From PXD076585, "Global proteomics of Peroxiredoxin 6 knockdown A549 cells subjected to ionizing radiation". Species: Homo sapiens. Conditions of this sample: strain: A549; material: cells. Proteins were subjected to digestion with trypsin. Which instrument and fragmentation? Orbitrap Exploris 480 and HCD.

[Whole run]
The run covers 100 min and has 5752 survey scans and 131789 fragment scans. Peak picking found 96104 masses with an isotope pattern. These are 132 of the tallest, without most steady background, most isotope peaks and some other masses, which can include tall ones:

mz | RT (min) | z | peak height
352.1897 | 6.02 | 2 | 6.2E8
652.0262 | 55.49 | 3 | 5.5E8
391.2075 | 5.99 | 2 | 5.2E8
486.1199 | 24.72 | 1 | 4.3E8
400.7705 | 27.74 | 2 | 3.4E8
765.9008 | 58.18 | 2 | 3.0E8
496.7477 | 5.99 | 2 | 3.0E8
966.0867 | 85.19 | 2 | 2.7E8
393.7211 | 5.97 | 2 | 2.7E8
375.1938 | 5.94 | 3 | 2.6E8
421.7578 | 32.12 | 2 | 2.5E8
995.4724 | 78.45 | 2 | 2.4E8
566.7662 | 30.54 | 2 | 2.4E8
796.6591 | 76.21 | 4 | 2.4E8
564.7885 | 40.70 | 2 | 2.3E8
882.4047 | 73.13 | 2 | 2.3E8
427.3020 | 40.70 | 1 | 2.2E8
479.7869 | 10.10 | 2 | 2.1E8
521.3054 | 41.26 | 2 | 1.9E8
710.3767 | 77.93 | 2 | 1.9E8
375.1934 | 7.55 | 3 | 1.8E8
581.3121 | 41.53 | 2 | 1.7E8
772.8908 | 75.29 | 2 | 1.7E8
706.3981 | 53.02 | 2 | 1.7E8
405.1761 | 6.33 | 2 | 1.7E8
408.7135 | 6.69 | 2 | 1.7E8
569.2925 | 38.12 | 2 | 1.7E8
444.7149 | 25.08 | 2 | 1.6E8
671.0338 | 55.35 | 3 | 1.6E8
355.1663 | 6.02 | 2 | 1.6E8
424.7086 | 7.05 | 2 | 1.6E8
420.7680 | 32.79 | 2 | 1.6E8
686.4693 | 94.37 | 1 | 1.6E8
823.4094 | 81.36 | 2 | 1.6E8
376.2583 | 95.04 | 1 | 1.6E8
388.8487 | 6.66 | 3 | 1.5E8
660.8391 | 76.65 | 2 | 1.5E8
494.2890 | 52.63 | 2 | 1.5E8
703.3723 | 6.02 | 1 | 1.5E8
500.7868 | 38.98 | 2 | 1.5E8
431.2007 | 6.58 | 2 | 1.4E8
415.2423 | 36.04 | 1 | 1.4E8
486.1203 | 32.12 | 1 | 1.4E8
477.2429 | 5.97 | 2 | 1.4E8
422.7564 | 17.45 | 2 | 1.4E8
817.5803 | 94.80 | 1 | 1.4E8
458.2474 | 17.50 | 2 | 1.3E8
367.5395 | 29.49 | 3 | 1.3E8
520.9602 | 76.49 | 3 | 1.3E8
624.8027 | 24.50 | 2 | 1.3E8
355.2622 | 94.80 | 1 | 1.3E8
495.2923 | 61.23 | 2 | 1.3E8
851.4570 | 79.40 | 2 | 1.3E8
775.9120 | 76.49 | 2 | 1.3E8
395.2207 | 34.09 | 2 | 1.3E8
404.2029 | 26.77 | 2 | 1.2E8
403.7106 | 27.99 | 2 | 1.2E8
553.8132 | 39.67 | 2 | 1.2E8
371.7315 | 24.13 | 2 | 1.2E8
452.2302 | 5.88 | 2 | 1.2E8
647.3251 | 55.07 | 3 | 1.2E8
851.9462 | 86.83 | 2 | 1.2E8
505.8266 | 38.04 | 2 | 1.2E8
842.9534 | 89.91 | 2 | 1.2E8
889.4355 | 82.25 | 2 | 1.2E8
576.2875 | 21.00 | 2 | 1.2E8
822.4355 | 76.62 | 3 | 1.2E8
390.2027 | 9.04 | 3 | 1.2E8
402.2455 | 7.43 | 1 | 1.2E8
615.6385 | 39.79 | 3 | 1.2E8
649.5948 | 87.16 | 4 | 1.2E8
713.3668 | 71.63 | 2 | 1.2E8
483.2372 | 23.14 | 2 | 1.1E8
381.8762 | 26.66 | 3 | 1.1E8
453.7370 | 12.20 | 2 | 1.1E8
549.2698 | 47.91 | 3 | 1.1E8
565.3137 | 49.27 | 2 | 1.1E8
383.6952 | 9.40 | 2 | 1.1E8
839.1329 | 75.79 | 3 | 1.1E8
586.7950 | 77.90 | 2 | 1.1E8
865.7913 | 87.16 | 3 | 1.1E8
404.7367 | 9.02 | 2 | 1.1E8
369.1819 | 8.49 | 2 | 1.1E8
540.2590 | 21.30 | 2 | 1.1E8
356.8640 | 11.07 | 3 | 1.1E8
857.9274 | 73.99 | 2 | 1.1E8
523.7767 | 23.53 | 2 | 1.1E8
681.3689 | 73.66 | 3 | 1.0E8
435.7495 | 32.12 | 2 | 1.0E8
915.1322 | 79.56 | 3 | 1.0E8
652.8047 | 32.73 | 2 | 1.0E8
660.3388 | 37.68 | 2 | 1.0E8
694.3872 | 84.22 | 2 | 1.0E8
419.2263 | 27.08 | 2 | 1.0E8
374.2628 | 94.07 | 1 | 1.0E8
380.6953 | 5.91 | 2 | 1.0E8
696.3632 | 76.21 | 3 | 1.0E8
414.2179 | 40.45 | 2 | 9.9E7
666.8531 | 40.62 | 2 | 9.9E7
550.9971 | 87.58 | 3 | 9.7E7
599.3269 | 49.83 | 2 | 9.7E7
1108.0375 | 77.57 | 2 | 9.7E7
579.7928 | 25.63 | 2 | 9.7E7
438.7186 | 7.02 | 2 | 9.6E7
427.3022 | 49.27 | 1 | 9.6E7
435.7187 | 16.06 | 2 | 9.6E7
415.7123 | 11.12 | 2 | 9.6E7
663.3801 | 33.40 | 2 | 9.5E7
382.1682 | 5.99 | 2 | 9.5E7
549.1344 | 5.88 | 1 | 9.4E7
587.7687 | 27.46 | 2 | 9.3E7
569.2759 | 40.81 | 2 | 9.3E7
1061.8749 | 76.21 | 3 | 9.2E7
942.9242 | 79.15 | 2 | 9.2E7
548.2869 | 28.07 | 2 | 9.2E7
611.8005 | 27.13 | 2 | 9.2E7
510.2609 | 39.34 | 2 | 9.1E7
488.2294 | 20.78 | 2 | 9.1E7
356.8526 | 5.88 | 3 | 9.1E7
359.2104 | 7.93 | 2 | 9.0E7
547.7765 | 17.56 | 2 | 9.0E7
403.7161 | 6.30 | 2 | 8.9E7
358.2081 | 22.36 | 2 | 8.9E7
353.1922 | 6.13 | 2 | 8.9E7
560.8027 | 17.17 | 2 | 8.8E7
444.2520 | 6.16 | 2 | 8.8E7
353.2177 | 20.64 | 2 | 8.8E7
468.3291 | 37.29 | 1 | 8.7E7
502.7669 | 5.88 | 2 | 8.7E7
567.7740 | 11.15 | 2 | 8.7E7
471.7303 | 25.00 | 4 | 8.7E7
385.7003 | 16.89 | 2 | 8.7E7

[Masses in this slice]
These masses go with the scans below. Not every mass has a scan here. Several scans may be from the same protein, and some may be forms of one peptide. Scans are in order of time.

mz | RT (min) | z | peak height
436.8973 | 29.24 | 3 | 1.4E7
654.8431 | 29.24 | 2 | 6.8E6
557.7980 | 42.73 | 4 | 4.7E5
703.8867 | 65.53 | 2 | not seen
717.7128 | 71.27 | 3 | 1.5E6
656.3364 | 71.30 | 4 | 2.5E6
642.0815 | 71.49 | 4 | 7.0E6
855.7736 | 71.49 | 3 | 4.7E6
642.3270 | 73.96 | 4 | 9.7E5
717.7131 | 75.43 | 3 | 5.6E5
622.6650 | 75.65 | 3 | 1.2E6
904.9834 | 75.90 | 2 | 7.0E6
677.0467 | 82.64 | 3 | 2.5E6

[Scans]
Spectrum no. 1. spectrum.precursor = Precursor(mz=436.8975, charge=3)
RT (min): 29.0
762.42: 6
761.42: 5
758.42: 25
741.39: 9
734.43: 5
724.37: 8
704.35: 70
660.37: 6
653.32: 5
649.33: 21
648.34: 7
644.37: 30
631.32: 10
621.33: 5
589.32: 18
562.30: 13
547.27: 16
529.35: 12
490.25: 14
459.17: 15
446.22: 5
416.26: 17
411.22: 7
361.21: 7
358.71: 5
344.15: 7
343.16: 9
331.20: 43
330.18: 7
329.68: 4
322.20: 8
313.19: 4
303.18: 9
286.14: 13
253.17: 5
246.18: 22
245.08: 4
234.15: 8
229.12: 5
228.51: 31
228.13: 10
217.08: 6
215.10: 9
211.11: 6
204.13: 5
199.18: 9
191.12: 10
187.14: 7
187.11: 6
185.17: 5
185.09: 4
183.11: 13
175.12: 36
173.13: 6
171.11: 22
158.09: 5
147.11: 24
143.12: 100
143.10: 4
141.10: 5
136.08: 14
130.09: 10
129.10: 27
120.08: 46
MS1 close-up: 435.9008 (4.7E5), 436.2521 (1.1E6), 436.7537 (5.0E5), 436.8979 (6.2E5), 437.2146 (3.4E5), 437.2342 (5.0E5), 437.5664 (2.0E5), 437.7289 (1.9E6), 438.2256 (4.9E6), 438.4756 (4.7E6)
Proposed sequence: IRYESLTDPSK, probability 0.99
Ion assignments:
- y3+, 331.20
- y1-H2O+, 129.10
- y1+, 147.11
- b5+, 649.33
- y5+, 547.27
- immonium Y, 136.08
- b4+, 562.30
- y1-NH3+, 130.09
- b5-H2O+, 631.32
- y4-NH3++, 215.10
- y2+, 234.15
- b6+, 762.42
- y4+, 446.22
- b2-NH3+, 253.17
- y3-H2O+, 313.19

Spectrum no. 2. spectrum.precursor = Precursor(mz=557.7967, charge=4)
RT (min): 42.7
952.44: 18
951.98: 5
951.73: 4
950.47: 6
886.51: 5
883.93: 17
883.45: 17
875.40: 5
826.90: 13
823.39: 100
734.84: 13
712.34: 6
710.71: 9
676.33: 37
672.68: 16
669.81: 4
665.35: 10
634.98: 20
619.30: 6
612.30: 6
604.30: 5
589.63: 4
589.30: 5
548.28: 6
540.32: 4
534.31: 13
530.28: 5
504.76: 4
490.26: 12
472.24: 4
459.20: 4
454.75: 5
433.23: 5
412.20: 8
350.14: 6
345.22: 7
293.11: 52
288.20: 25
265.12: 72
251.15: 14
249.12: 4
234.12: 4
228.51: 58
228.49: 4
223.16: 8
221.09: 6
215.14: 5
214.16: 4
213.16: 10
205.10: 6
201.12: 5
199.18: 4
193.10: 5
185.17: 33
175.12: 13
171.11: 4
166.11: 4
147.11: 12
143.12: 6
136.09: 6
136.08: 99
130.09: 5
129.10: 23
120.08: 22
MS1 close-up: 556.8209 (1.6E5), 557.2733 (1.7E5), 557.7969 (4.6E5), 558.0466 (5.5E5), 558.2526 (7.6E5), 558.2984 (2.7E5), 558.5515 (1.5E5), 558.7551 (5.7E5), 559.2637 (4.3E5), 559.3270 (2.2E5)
Proposed sequence: VILHLK(cam)EDQTEYLEERR, probability 0.50; alternatively VILHLKE(cam)DQTEYLEERR, probability 0.20
The peaks do not settle the modification site.
Ion assignments for the leading candidate:
- immonium Y, 136.08
- a2+, 185.17
- y14+++, 634.98
- y13++, 883.45
- y15+++, 672.68
- y1+, 175.12
- y12++, 826.90
- b2+, 213.16
- y9++, 612.30
- y8++, 548.28
- y6++, 433.23
- y14++, 951.98
- y4+, 589.30
- y10++, 669.81
- y2++, 166.11

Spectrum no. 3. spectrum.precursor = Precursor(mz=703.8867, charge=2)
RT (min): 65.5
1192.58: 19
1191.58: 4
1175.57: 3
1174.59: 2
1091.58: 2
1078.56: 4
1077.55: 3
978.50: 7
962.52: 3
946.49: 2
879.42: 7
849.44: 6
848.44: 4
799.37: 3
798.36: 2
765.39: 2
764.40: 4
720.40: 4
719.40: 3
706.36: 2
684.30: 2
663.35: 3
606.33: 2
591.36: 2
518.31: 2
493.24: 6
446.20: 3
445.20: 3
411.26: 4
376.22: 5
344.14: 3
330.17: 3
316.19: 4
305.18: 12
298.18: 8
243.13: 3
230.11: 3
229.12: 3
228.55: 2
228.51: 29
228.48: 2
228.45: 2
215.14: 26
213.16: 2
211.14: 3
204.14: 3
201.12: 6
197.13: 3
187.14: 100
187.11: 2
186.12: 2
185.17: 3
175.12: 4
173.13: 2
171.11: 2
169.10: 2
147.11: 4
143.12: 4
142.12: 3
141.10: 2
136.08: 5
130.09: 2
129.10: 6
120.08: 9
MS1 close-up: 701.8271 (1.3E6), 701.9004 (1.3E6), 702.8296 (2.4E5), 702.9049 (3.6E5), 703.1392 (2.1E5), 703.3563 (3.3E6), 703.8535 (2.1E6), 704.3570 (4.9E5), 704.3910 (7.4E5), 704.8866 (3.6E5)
Proposed sequence: TLTIVDTGIGM(cam)TK, probability 0.25; alternatively TLTLVDTGIGM(cam)TK, probability 0.25; alternatively TLTIVDTGIGMTK(cam), probability 0.10
Ion assignments for the leading candidate:
- a2+, 187.14
- b2+, 215.14
- b3-H2O+, 298.18
- y8+, 879.42
- y9+, 978.50
- y1-H2O+, 129.10
- y4+, 493.24
- b4-H2O+, 411.26
- y1+, 147.11
- b3+, 316.19
- y7+, 764.40
- GI-CO internal, 143.12
- y6+, 663.35
- b2-H2O+, 197.13
- IV-CO internal, 185.17
- y10+, 1091.58
- y1-NH3+, 130.09
- y5+, 606.33
- IV internal, 213.16
- GI internal, 171.11

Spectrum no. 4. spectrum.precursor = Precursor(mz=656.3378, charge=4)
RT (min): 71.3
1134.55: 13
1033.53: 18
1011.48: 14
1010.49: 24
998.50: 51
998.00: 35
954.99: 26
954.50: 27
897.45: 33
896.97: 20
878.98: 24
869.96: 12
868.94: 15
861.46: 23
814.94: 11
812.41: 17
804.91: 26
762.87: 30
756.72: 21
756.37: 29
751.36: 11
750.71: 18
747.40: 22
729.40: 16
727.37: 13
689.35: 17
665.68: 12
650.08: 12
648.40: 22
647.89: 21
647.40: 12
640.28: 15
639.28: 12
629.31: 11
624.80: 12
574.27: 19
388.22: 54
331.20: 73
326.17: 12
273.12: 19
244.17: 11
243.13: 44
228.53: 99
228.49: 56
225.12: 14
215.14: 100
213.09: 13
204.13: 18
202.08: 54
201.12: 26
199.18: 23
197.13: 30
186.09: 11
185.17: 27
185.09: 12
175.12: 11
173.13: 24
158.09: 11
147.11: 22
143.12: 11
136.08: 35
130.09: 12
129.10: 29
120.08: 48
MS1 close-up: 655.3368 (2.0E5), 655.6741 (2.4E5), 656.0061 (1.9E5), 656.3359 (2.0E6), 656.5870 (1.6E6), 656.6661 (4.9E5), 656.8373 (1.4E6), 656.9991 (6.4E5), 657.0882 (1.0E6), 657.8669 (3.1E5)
Proposed sequence: ELISNASDALDK(cam)IRYESLTDPSK, probability 0.30; alternatively ELISNASDALDKIRYESLTD(cam)PSK, probability 0.20; alternatively ELISNASDALDKIRYE(cam)SLTDPSK, probability 0.15; alternatively ELISNASDALD(cam)KIRYESLTDPSK, probability 0.10
The peaks do not settle the modification site.
Ion assignments for the leading candidate:
- a2+, 215.14
- y3+, 331.20
- y17++ isotope, 998.50
- b2+, 243.13
- immonium Y, 136.08
- y17++, 998.00
- y1-H2O+, 129.10
- y20+++, 756.37
- y16++, 954.50
- y13++, 804.91
- y14++, 861.46
- y7+, 747.40
- y1+, 147.11
- y15++, 896.97
- SNA internal, 273.12
- y18++, 1033.53
- y18+++, 689.35
- b2-H2O+, 225.12
- y19+++, 727.37
- y17+++, 665.68
- y1-NH3+, 130.09

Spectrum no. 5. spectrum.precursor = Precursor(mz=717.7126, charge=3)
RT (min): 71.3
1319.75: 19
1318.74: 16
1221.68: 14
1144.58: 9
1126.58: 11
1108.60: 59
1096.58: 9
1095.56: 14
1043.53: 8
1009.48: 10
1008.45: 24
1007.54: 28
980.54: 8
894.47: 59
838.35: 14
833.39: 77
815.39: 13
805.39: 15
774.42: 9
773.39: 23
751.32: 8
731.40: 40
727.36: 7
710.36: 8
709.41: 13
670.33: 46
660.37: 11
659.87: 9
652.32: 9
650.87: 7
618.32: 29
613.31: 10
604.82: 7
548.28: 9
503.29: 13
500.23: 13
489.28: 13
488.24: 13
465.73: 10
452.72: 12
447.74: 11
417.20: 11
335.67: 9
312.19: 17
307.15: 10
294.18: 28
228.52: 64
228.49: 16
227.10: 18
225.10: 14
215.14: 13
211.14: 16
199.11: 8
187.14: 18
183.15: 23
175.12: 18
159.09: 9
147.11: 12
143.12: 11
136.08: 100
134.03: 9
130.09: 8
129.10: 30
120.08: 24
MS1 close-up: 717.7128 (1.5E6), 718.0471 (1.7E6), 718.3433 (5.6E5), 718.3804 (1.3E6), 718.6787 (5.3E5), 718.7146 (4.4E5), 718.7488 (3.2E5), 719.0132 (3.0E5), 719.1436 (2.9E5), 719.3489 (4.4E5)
Proposed sequence: HSQFIGYPITLYLEK(cam)ER, probability 0.30; alternatively HSQFLGYPITLYLEK(cam)ER, probability 0.30; alternatively HSQFIGYPITLYLEKE(cam)R, probability 0.10
Ion assignments for the leading candidate:
- immonium Y, 136.08
- b7+, 833.39
- y8+, 1108.60
- y6+, 894.47
- b6+, 670.33
- y5+, 731.40
- y4+, 618.32
- y7+, 1007.54
- PIT-H2O internal, 294.18
- immonium F, 120.08
- PI-CO internal, 183.15
- y10+ isotope, 1319.75
- y1+, 175.12
- IT-CO internal, 187.14
- PIT internal, 312.19
- y10+, 1318.74
- PI internal, 211.14
- a7+, 805.39
- b2+, 225.10
- y9+, 1221.68
- b4+, 500.23
- b7-H2O+, 815.39
- y3+, 489.28
- IT internal, 215.14
- y10++ isotope, 660.37
- b10-H2O+, 1126.58
- b7++, 417.20
- y6++, 447.74
- b5+, 613.31
- b8++, 465.73
- b6++, 335.67
- y10++, 659.87
- b10+, 1144.58
- b6-H2O+, 652.32
- b9+, 1043.53
- y10-H2O++, 650.87

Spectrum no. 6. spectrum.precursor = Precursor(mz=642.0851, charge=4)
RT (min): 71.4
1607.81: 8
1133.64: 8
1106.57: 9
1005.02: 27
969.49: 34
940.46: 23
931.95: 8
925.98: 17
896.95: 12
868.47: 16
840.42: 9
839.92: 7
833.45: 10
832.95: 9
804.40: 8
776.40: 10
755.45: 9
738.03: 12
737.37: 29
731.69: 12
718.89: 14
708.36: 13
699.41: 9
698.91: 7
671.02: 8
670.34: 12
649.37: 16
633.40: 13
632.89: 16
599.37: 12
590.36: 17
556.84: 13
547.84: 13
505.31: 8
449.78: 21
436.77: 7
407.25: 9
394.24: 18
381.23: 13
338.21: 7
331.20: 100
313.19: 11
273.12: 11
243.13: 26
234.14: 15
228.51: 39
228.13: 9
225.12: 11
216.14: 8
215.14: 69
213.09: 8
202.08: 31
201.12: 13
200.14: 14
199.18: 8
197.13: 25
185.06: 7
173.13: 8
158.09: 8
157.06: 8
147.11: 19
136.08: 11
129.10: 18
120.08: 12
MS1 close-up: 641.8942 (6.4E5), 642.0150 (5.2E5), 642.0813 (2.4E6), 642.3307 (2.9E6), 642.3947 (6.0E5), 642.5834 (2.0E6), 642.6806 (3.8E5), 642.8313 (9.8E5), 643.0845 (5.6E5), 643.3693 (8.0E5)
Compared with scan 1, the neutral mass is about 1256.64 Da heavier. Shared peaks include scan 1's y1+, y2+ and y3+.
Proposed sequence: ELISNASDALDKIRYESLTDPSK, probability 0.99
Ion assignments:
- y3+, 331.20
- a2+, 215.14
- y17++, 969.49
- SN internal, 202.08
- y20+++, 737.37
- y18++, 1005.02
- b2+, 243.13
- y1+, 147.11
- y1-H2O+, 129.10
- y16++, 925.98
- y15++, 868.47
- y2+, 234.14
- y12++, 718.89
- IS internal, 201.12
- y19+++, 708.36
- y18+++, 670.34
- SNA internal, 273.12
- b2-H2O+, 225.12
- immonium Y, 136.08
- y3-H2O+, 313.19
- y13++, 776.40
- y14++ isotope, 833.45
- y14++, 832.95
- IS-CO internal, 173.13
- DP internal, 213.09
- b3-H2O+, 338.21

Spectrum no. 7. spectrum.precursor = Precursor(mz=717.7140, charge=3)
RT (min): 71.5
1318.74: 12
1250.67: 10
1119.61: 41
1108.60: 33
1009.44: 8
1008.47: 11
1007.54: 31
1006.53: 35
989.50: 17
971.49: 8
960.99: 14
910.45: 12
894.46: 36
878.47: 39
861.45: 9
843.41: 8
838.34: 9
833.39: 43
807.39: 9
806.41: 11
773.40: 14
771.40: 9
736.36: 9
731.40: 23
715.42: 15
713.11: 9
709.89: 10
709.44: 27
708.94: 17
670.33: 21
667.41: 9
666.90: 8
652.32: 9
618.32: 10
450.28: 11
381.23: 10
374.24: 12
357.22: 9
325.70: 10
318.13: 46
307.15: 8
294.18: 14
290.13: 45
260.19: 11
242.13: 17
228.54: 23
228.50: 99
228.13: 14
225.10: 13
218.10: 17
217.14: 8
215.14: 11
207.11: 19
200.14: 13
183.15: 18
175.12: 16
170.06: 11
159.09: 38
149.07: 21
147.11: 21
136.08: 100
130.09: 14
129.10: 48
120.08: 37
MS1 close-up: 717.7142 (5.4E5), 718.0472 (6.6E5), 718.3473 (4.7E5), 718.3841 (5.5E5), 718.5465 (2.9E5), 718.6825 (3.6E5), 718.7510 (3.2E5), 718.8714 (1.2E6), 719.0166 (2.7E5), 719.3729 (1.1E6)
Proposed sequence: HSQFIGYPITLYLEK(cam)ER, probability 0.35; alternatively HSQFIGYPITLYLEKE(cam)R, probability 0.15; alternatively HSQFIGYPITLYLE(cam)KER, probability 0.15; alternatively HSQFLGYPITLYLE(cam)KER, probability 0.15
Ion assignments for the leading candidate:
- immonium Y, 136.08
- b7+, 833.39
- immonium F, 120.08
- y6+, 894.46
- y8+, 1108.60
- y7+, 1007.54
- y5+, 731.40
- b6+, 670.33
- y1+, 175.12
- b2+, 225.10
- y10+, 1318.74
- y4+, 618.32
- b6-H2O+, 652.32

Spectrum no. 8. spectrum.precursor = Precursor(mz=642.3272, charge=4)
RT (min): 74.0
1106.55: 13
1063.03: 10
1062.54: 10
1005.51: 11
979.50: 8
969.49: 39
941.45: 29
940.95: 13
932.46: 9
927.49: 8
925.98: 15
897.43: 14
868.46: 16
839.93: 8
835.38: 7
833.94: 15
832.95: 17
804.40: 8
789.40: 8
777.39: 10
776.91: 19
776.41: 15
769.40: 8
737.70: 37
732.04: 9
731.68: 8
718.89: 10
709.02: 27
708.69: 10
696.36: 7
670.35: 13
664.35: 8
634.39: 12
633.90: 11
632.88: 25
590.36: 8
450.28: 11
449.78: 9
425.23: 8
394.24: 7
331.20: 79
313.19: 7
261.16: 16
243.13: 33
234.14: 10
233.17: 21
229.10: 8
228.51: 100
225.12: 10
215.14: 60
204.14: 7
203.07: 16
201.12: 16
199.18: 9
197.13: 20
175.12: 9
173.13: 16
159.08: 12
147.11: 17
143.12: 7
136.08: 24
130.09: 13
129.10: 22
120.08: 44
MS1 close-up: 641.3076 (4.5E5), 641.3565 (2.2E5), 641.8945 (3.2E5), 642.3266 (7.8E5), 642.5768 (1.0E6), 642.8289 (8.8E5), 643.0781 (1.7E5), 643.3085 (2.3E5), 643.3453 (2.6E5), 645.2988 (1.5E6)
Proposed sequence: ELISN(deam)ASDALDKIRYESLTDPSK, probability 0.40
Ion assignments:
- y3+, 331.20
- a2+, 215.14
- y17++, 969.49
- y20+++, 737.70
- b2+, 243.13
- immonium Y, 136.08
- y1-H2O+, 129.10
- y13++ isotope, 776.91
- y14++, 832.95
- y1+, 147.11
- SN(deam) internal, 203.07
- y15++, 868.46
- IS-CO internal, 173.13
- IS internal, 201.12
- y13++, 776.41
- y16++, 925.98
- y18+++, 670.35
- y1-NH3+, 130.09
- AS internal, 159.08
- b2-H2O+, 225.12
- y2+, 234.14
- y19+++, 708.69
- y19++, 1062.54
- y12++, 718.89
- b4-H2O+, 425.23
- y3-H2O+, 313.19

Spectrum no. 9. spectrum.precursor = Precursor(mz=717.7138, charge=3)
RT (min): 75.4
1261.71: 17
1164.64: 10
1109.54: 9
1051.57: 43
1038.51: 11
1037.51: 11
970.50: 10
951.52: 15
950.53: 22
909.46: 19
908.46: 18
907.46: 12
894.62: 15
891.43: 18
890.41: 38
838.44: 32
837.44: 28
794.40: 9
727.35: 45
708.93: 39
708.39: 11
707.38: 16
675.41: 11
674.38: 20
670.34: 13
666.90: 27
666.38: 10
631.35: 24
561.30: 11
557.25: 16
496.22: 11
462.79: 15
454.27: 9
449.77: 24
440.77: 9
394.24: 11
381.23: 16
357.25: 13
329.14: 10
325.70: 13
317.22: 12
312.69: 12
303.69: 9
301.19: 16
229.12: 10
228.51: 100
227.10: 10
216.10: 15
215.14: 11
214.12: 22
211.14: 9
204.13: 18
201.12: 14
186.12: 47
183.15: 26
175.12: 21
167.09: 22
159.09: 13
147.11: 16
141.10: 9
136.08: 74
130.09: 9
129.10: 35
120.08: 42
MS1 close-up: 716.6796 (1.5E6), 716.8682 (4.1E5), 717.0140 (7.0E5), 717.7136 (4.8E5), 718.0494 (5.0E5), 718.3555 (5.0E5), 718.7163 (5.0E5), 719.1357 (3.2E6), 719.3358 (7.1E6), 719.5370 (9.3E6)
Proposed sequence: H(cam)SQFIGYPITLYLEKER, probability 0.40; alternatively (cam)-HSQFIGYPITLYLEKER, probability 0.15; alternatively (cam)-HSQFLGYPITLYLEKER, probability 0.15
Ion assignments for the leading candidate:
- immonium Y, 136.08
- b6+, 727.35
- y8+, 1051.57
- immonium F, 120.08
- b7+, 890.41
- y6+, 837.44
- y10++, 631.35
- y7+, 950.53
- a1+, 167.09
- y1+, 175.12
- y5+, 674.38
- y10+, 1261.71
- b4+, 557.25
- b5+, 670.34
- y4+, 561.30
- y9+, 1164.64
- y16-NH3++, 970.50

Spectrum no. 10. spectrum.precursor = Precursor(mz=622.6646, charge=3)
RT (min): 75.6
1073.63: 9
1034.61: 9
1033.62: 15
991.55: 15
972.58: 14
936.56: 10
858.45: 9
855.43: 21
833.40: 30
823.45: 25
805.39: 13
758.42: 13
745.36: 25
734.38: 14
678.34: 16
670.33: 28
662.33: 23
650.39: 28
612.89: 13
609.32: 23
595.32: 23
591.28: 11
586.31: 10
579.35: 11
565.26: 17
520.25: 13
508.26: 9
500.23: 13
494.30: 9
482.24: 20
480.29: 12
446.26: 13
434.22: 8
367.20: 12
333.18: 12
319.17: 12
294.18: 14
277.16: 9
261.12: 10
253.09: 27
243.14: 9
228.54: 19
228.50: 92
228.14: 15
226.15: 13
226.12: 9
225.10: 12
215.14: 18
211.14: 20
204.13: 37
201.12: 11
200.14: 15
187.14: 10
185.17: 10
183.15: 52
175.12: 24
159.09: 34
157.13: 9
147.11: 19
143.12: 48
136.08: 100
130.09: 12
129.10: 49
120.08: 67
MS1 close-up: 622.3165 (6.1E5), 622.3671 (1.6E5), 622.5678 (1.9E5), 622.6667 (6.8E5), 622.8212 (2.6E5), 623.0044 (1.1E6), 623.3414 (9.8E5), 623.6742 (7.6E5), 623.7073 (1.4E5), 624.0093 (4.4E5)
Proposed sequence: HSQFIGYPITLYLE(cam)K, probability 0.35; alternatively HSQFLGYPITLYLE(cam)K, probability 0.35
Leucine and isoleucine cannot be told apart here.
Ion assignments for the leading candidate:
- immonium Y, 136.08
- immonium F, 120.08
- y1-H2O+, 129.10
- b7+, 833.40
- b6+, 670.33
- y6+, 823.45
- y4+, 609.32
- y1+, 147.11
- b4+, 500.23
- y3+, 446.26
- b13-H2O++, 758.42
- y1-NH3+, 130.09
- y2+, 333.18
- b2+, 225.10

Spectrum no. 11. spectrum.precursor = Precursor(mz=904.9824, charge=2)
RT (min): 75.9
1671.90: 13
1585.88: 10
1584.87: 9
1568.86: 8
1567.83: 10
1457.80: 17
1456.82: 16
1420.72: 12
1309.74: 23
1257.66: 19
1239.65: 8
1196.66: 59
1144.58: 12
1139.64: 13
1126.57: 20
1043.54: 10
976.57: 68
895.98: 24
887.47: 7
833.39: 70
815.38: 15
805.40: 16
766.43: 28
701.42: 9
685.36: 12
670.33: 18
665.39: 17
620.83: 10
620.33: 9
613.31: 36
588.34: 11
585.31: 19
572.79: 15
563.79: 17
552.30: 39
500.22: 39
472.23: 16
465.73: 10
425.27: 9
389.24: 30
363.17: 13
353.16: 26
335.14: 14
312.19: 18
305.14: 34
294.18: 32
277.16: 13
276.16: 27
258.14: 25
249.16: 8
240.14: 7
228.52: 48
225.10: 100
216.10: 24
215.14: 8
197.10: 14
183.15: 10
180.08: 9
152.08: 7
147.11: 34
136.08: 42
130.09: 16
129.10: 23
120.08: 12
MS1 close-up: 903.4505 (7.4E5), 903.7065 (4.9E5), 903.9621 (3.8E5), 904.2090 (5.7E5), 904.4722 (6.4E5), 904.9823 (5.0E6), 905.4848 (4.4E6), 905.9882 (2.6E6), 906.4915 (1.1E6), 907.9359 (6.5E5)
Proposed sequence: HSQFIGYPITLYLEK, probability 0.50; alternatively HSQFLGYPITLYLEK, probability 0.50
Leucine and isoleucine cannot be told apart here.
Ion assignments for the leading candidate:
- b2+, 225.10
- b7+, 833.39
- y8+, 976.57
- y10+, 1196.66
- immonium Y, 136.08
- b4+, 500.22
- y4+, 552.30
- b5+, 613.31
- y1+, 147.11
- PIT-H2O internal, 294.18
- y3+, 389.24
- y6+, 766.43
- y2+, 276.16
- b3+, 353.16
- y2-H2O+, 258.14
- SQ internal, 216.10
- prec-H2O++, 895.98
- y11+, 1309.74
- y1-H2O+, 129.10
- b10-H2O+, 1126.57
- b11+, 1257.66
- a5+, 585.31
- b6+, 670.33
- PIT internal, 312.19
- b10-H2O++, 563.79
- y5+, 665.39
- a7+, 805.40
- a4+, 472.23
- y12+, 1456.82
- y1-NH3+, 130.09
- b7-H2O+, 815.38
- b10++, 572.79
- a2+, 197.10
- b3-H2O+, 335.14
- y9+, 1139.64
- SQF internal, 363.17
- LY internal, 277.16
- y14+, 1671.90
- b10+, 1144.58
- b12+, 1420.72
- immonium F, 120.08
- PITLY internal, 588.34
- b9+, 1043.54
- y13+ isotope, 1585.88
- b8++, 465.73
- b11-H2O++ isotope, 620.83
- y13-NH3+, 1567.83
- b11-H2O++, 620.33
- PITL internal, 425.27
- y13+, 1584.87
- PITLYL internal, 701.42
- LY-CO internal, 249.16
- b11-H2O+, 1239.65
- IT internal, 215.14

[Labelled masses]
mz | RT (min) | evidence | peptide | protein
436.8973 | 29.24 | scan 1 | IRYESLTDPSK | HSP90AB1 (or a close relative)
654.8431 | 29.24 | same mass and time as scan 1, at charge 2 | IRYESLTDPSK | HSP90AB1 (or a close relative)
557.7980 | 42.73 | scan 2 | VILHLK(cam)EDQTEYLEERR (only a guess) | HSP90AB1 (or a close relative), if the peptide is right
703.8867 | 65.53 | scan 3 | TLTIVDTGIGM(cam)TK (only a guess) | HSP90AB1 (or a close relative), if the peptide is right
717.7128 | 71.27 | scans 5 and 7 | HSQFIGYPITLYLEK(cam)ER (only a guess) | HSP90AB1 (or a close relative), if the peptide is right
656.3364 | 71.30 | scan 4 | ELISNASDALDK(cam)IRYESLTDPSK (only a guess) | HSP90AB1 (or a close relative), if the peptide is right
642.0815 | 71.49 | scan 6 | ELISNASDALDKIRYESLTDPSK | HSP90AB1 (or a close relative)
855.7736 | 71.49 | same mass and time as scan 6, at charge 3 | ELISNASDALDKIRYESLTDPSK | HSP90AB1 (or a close relative)
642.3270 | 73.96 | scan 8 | ELISN(deam)ASDALDKIRYESLTDPSK (only a guess) | HSP90AB1 (or a close relative), if the peptide is right
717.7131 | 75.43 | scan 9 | H(cam)SQFIGYPITLYLEKER (only a guess) | HSP90AB1 (or a close relative), if the peptide is right
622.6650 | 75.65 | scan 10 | HSQFIGYPITLYLE(cam)K (only a guess) | HSP90AB1 (or a close relative), if the peptide is right
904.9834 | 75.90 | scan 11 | HSQFIGYPITLYLEK (I or L uncertain) | HSP90AB1 (or a close relative)
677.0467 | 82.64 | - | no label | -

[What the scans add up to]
- Scans 1, 6 and 11: 3 peptides of Heat shock protein HSP 90-beta (HSP90AB1, P08238). These scans cover residues 42-64 and 205-219 of its 724 residues. Each could also come from a close relative. Scans 2, 3, 4, 5, 7, 8, 9 and 10 may belong here too.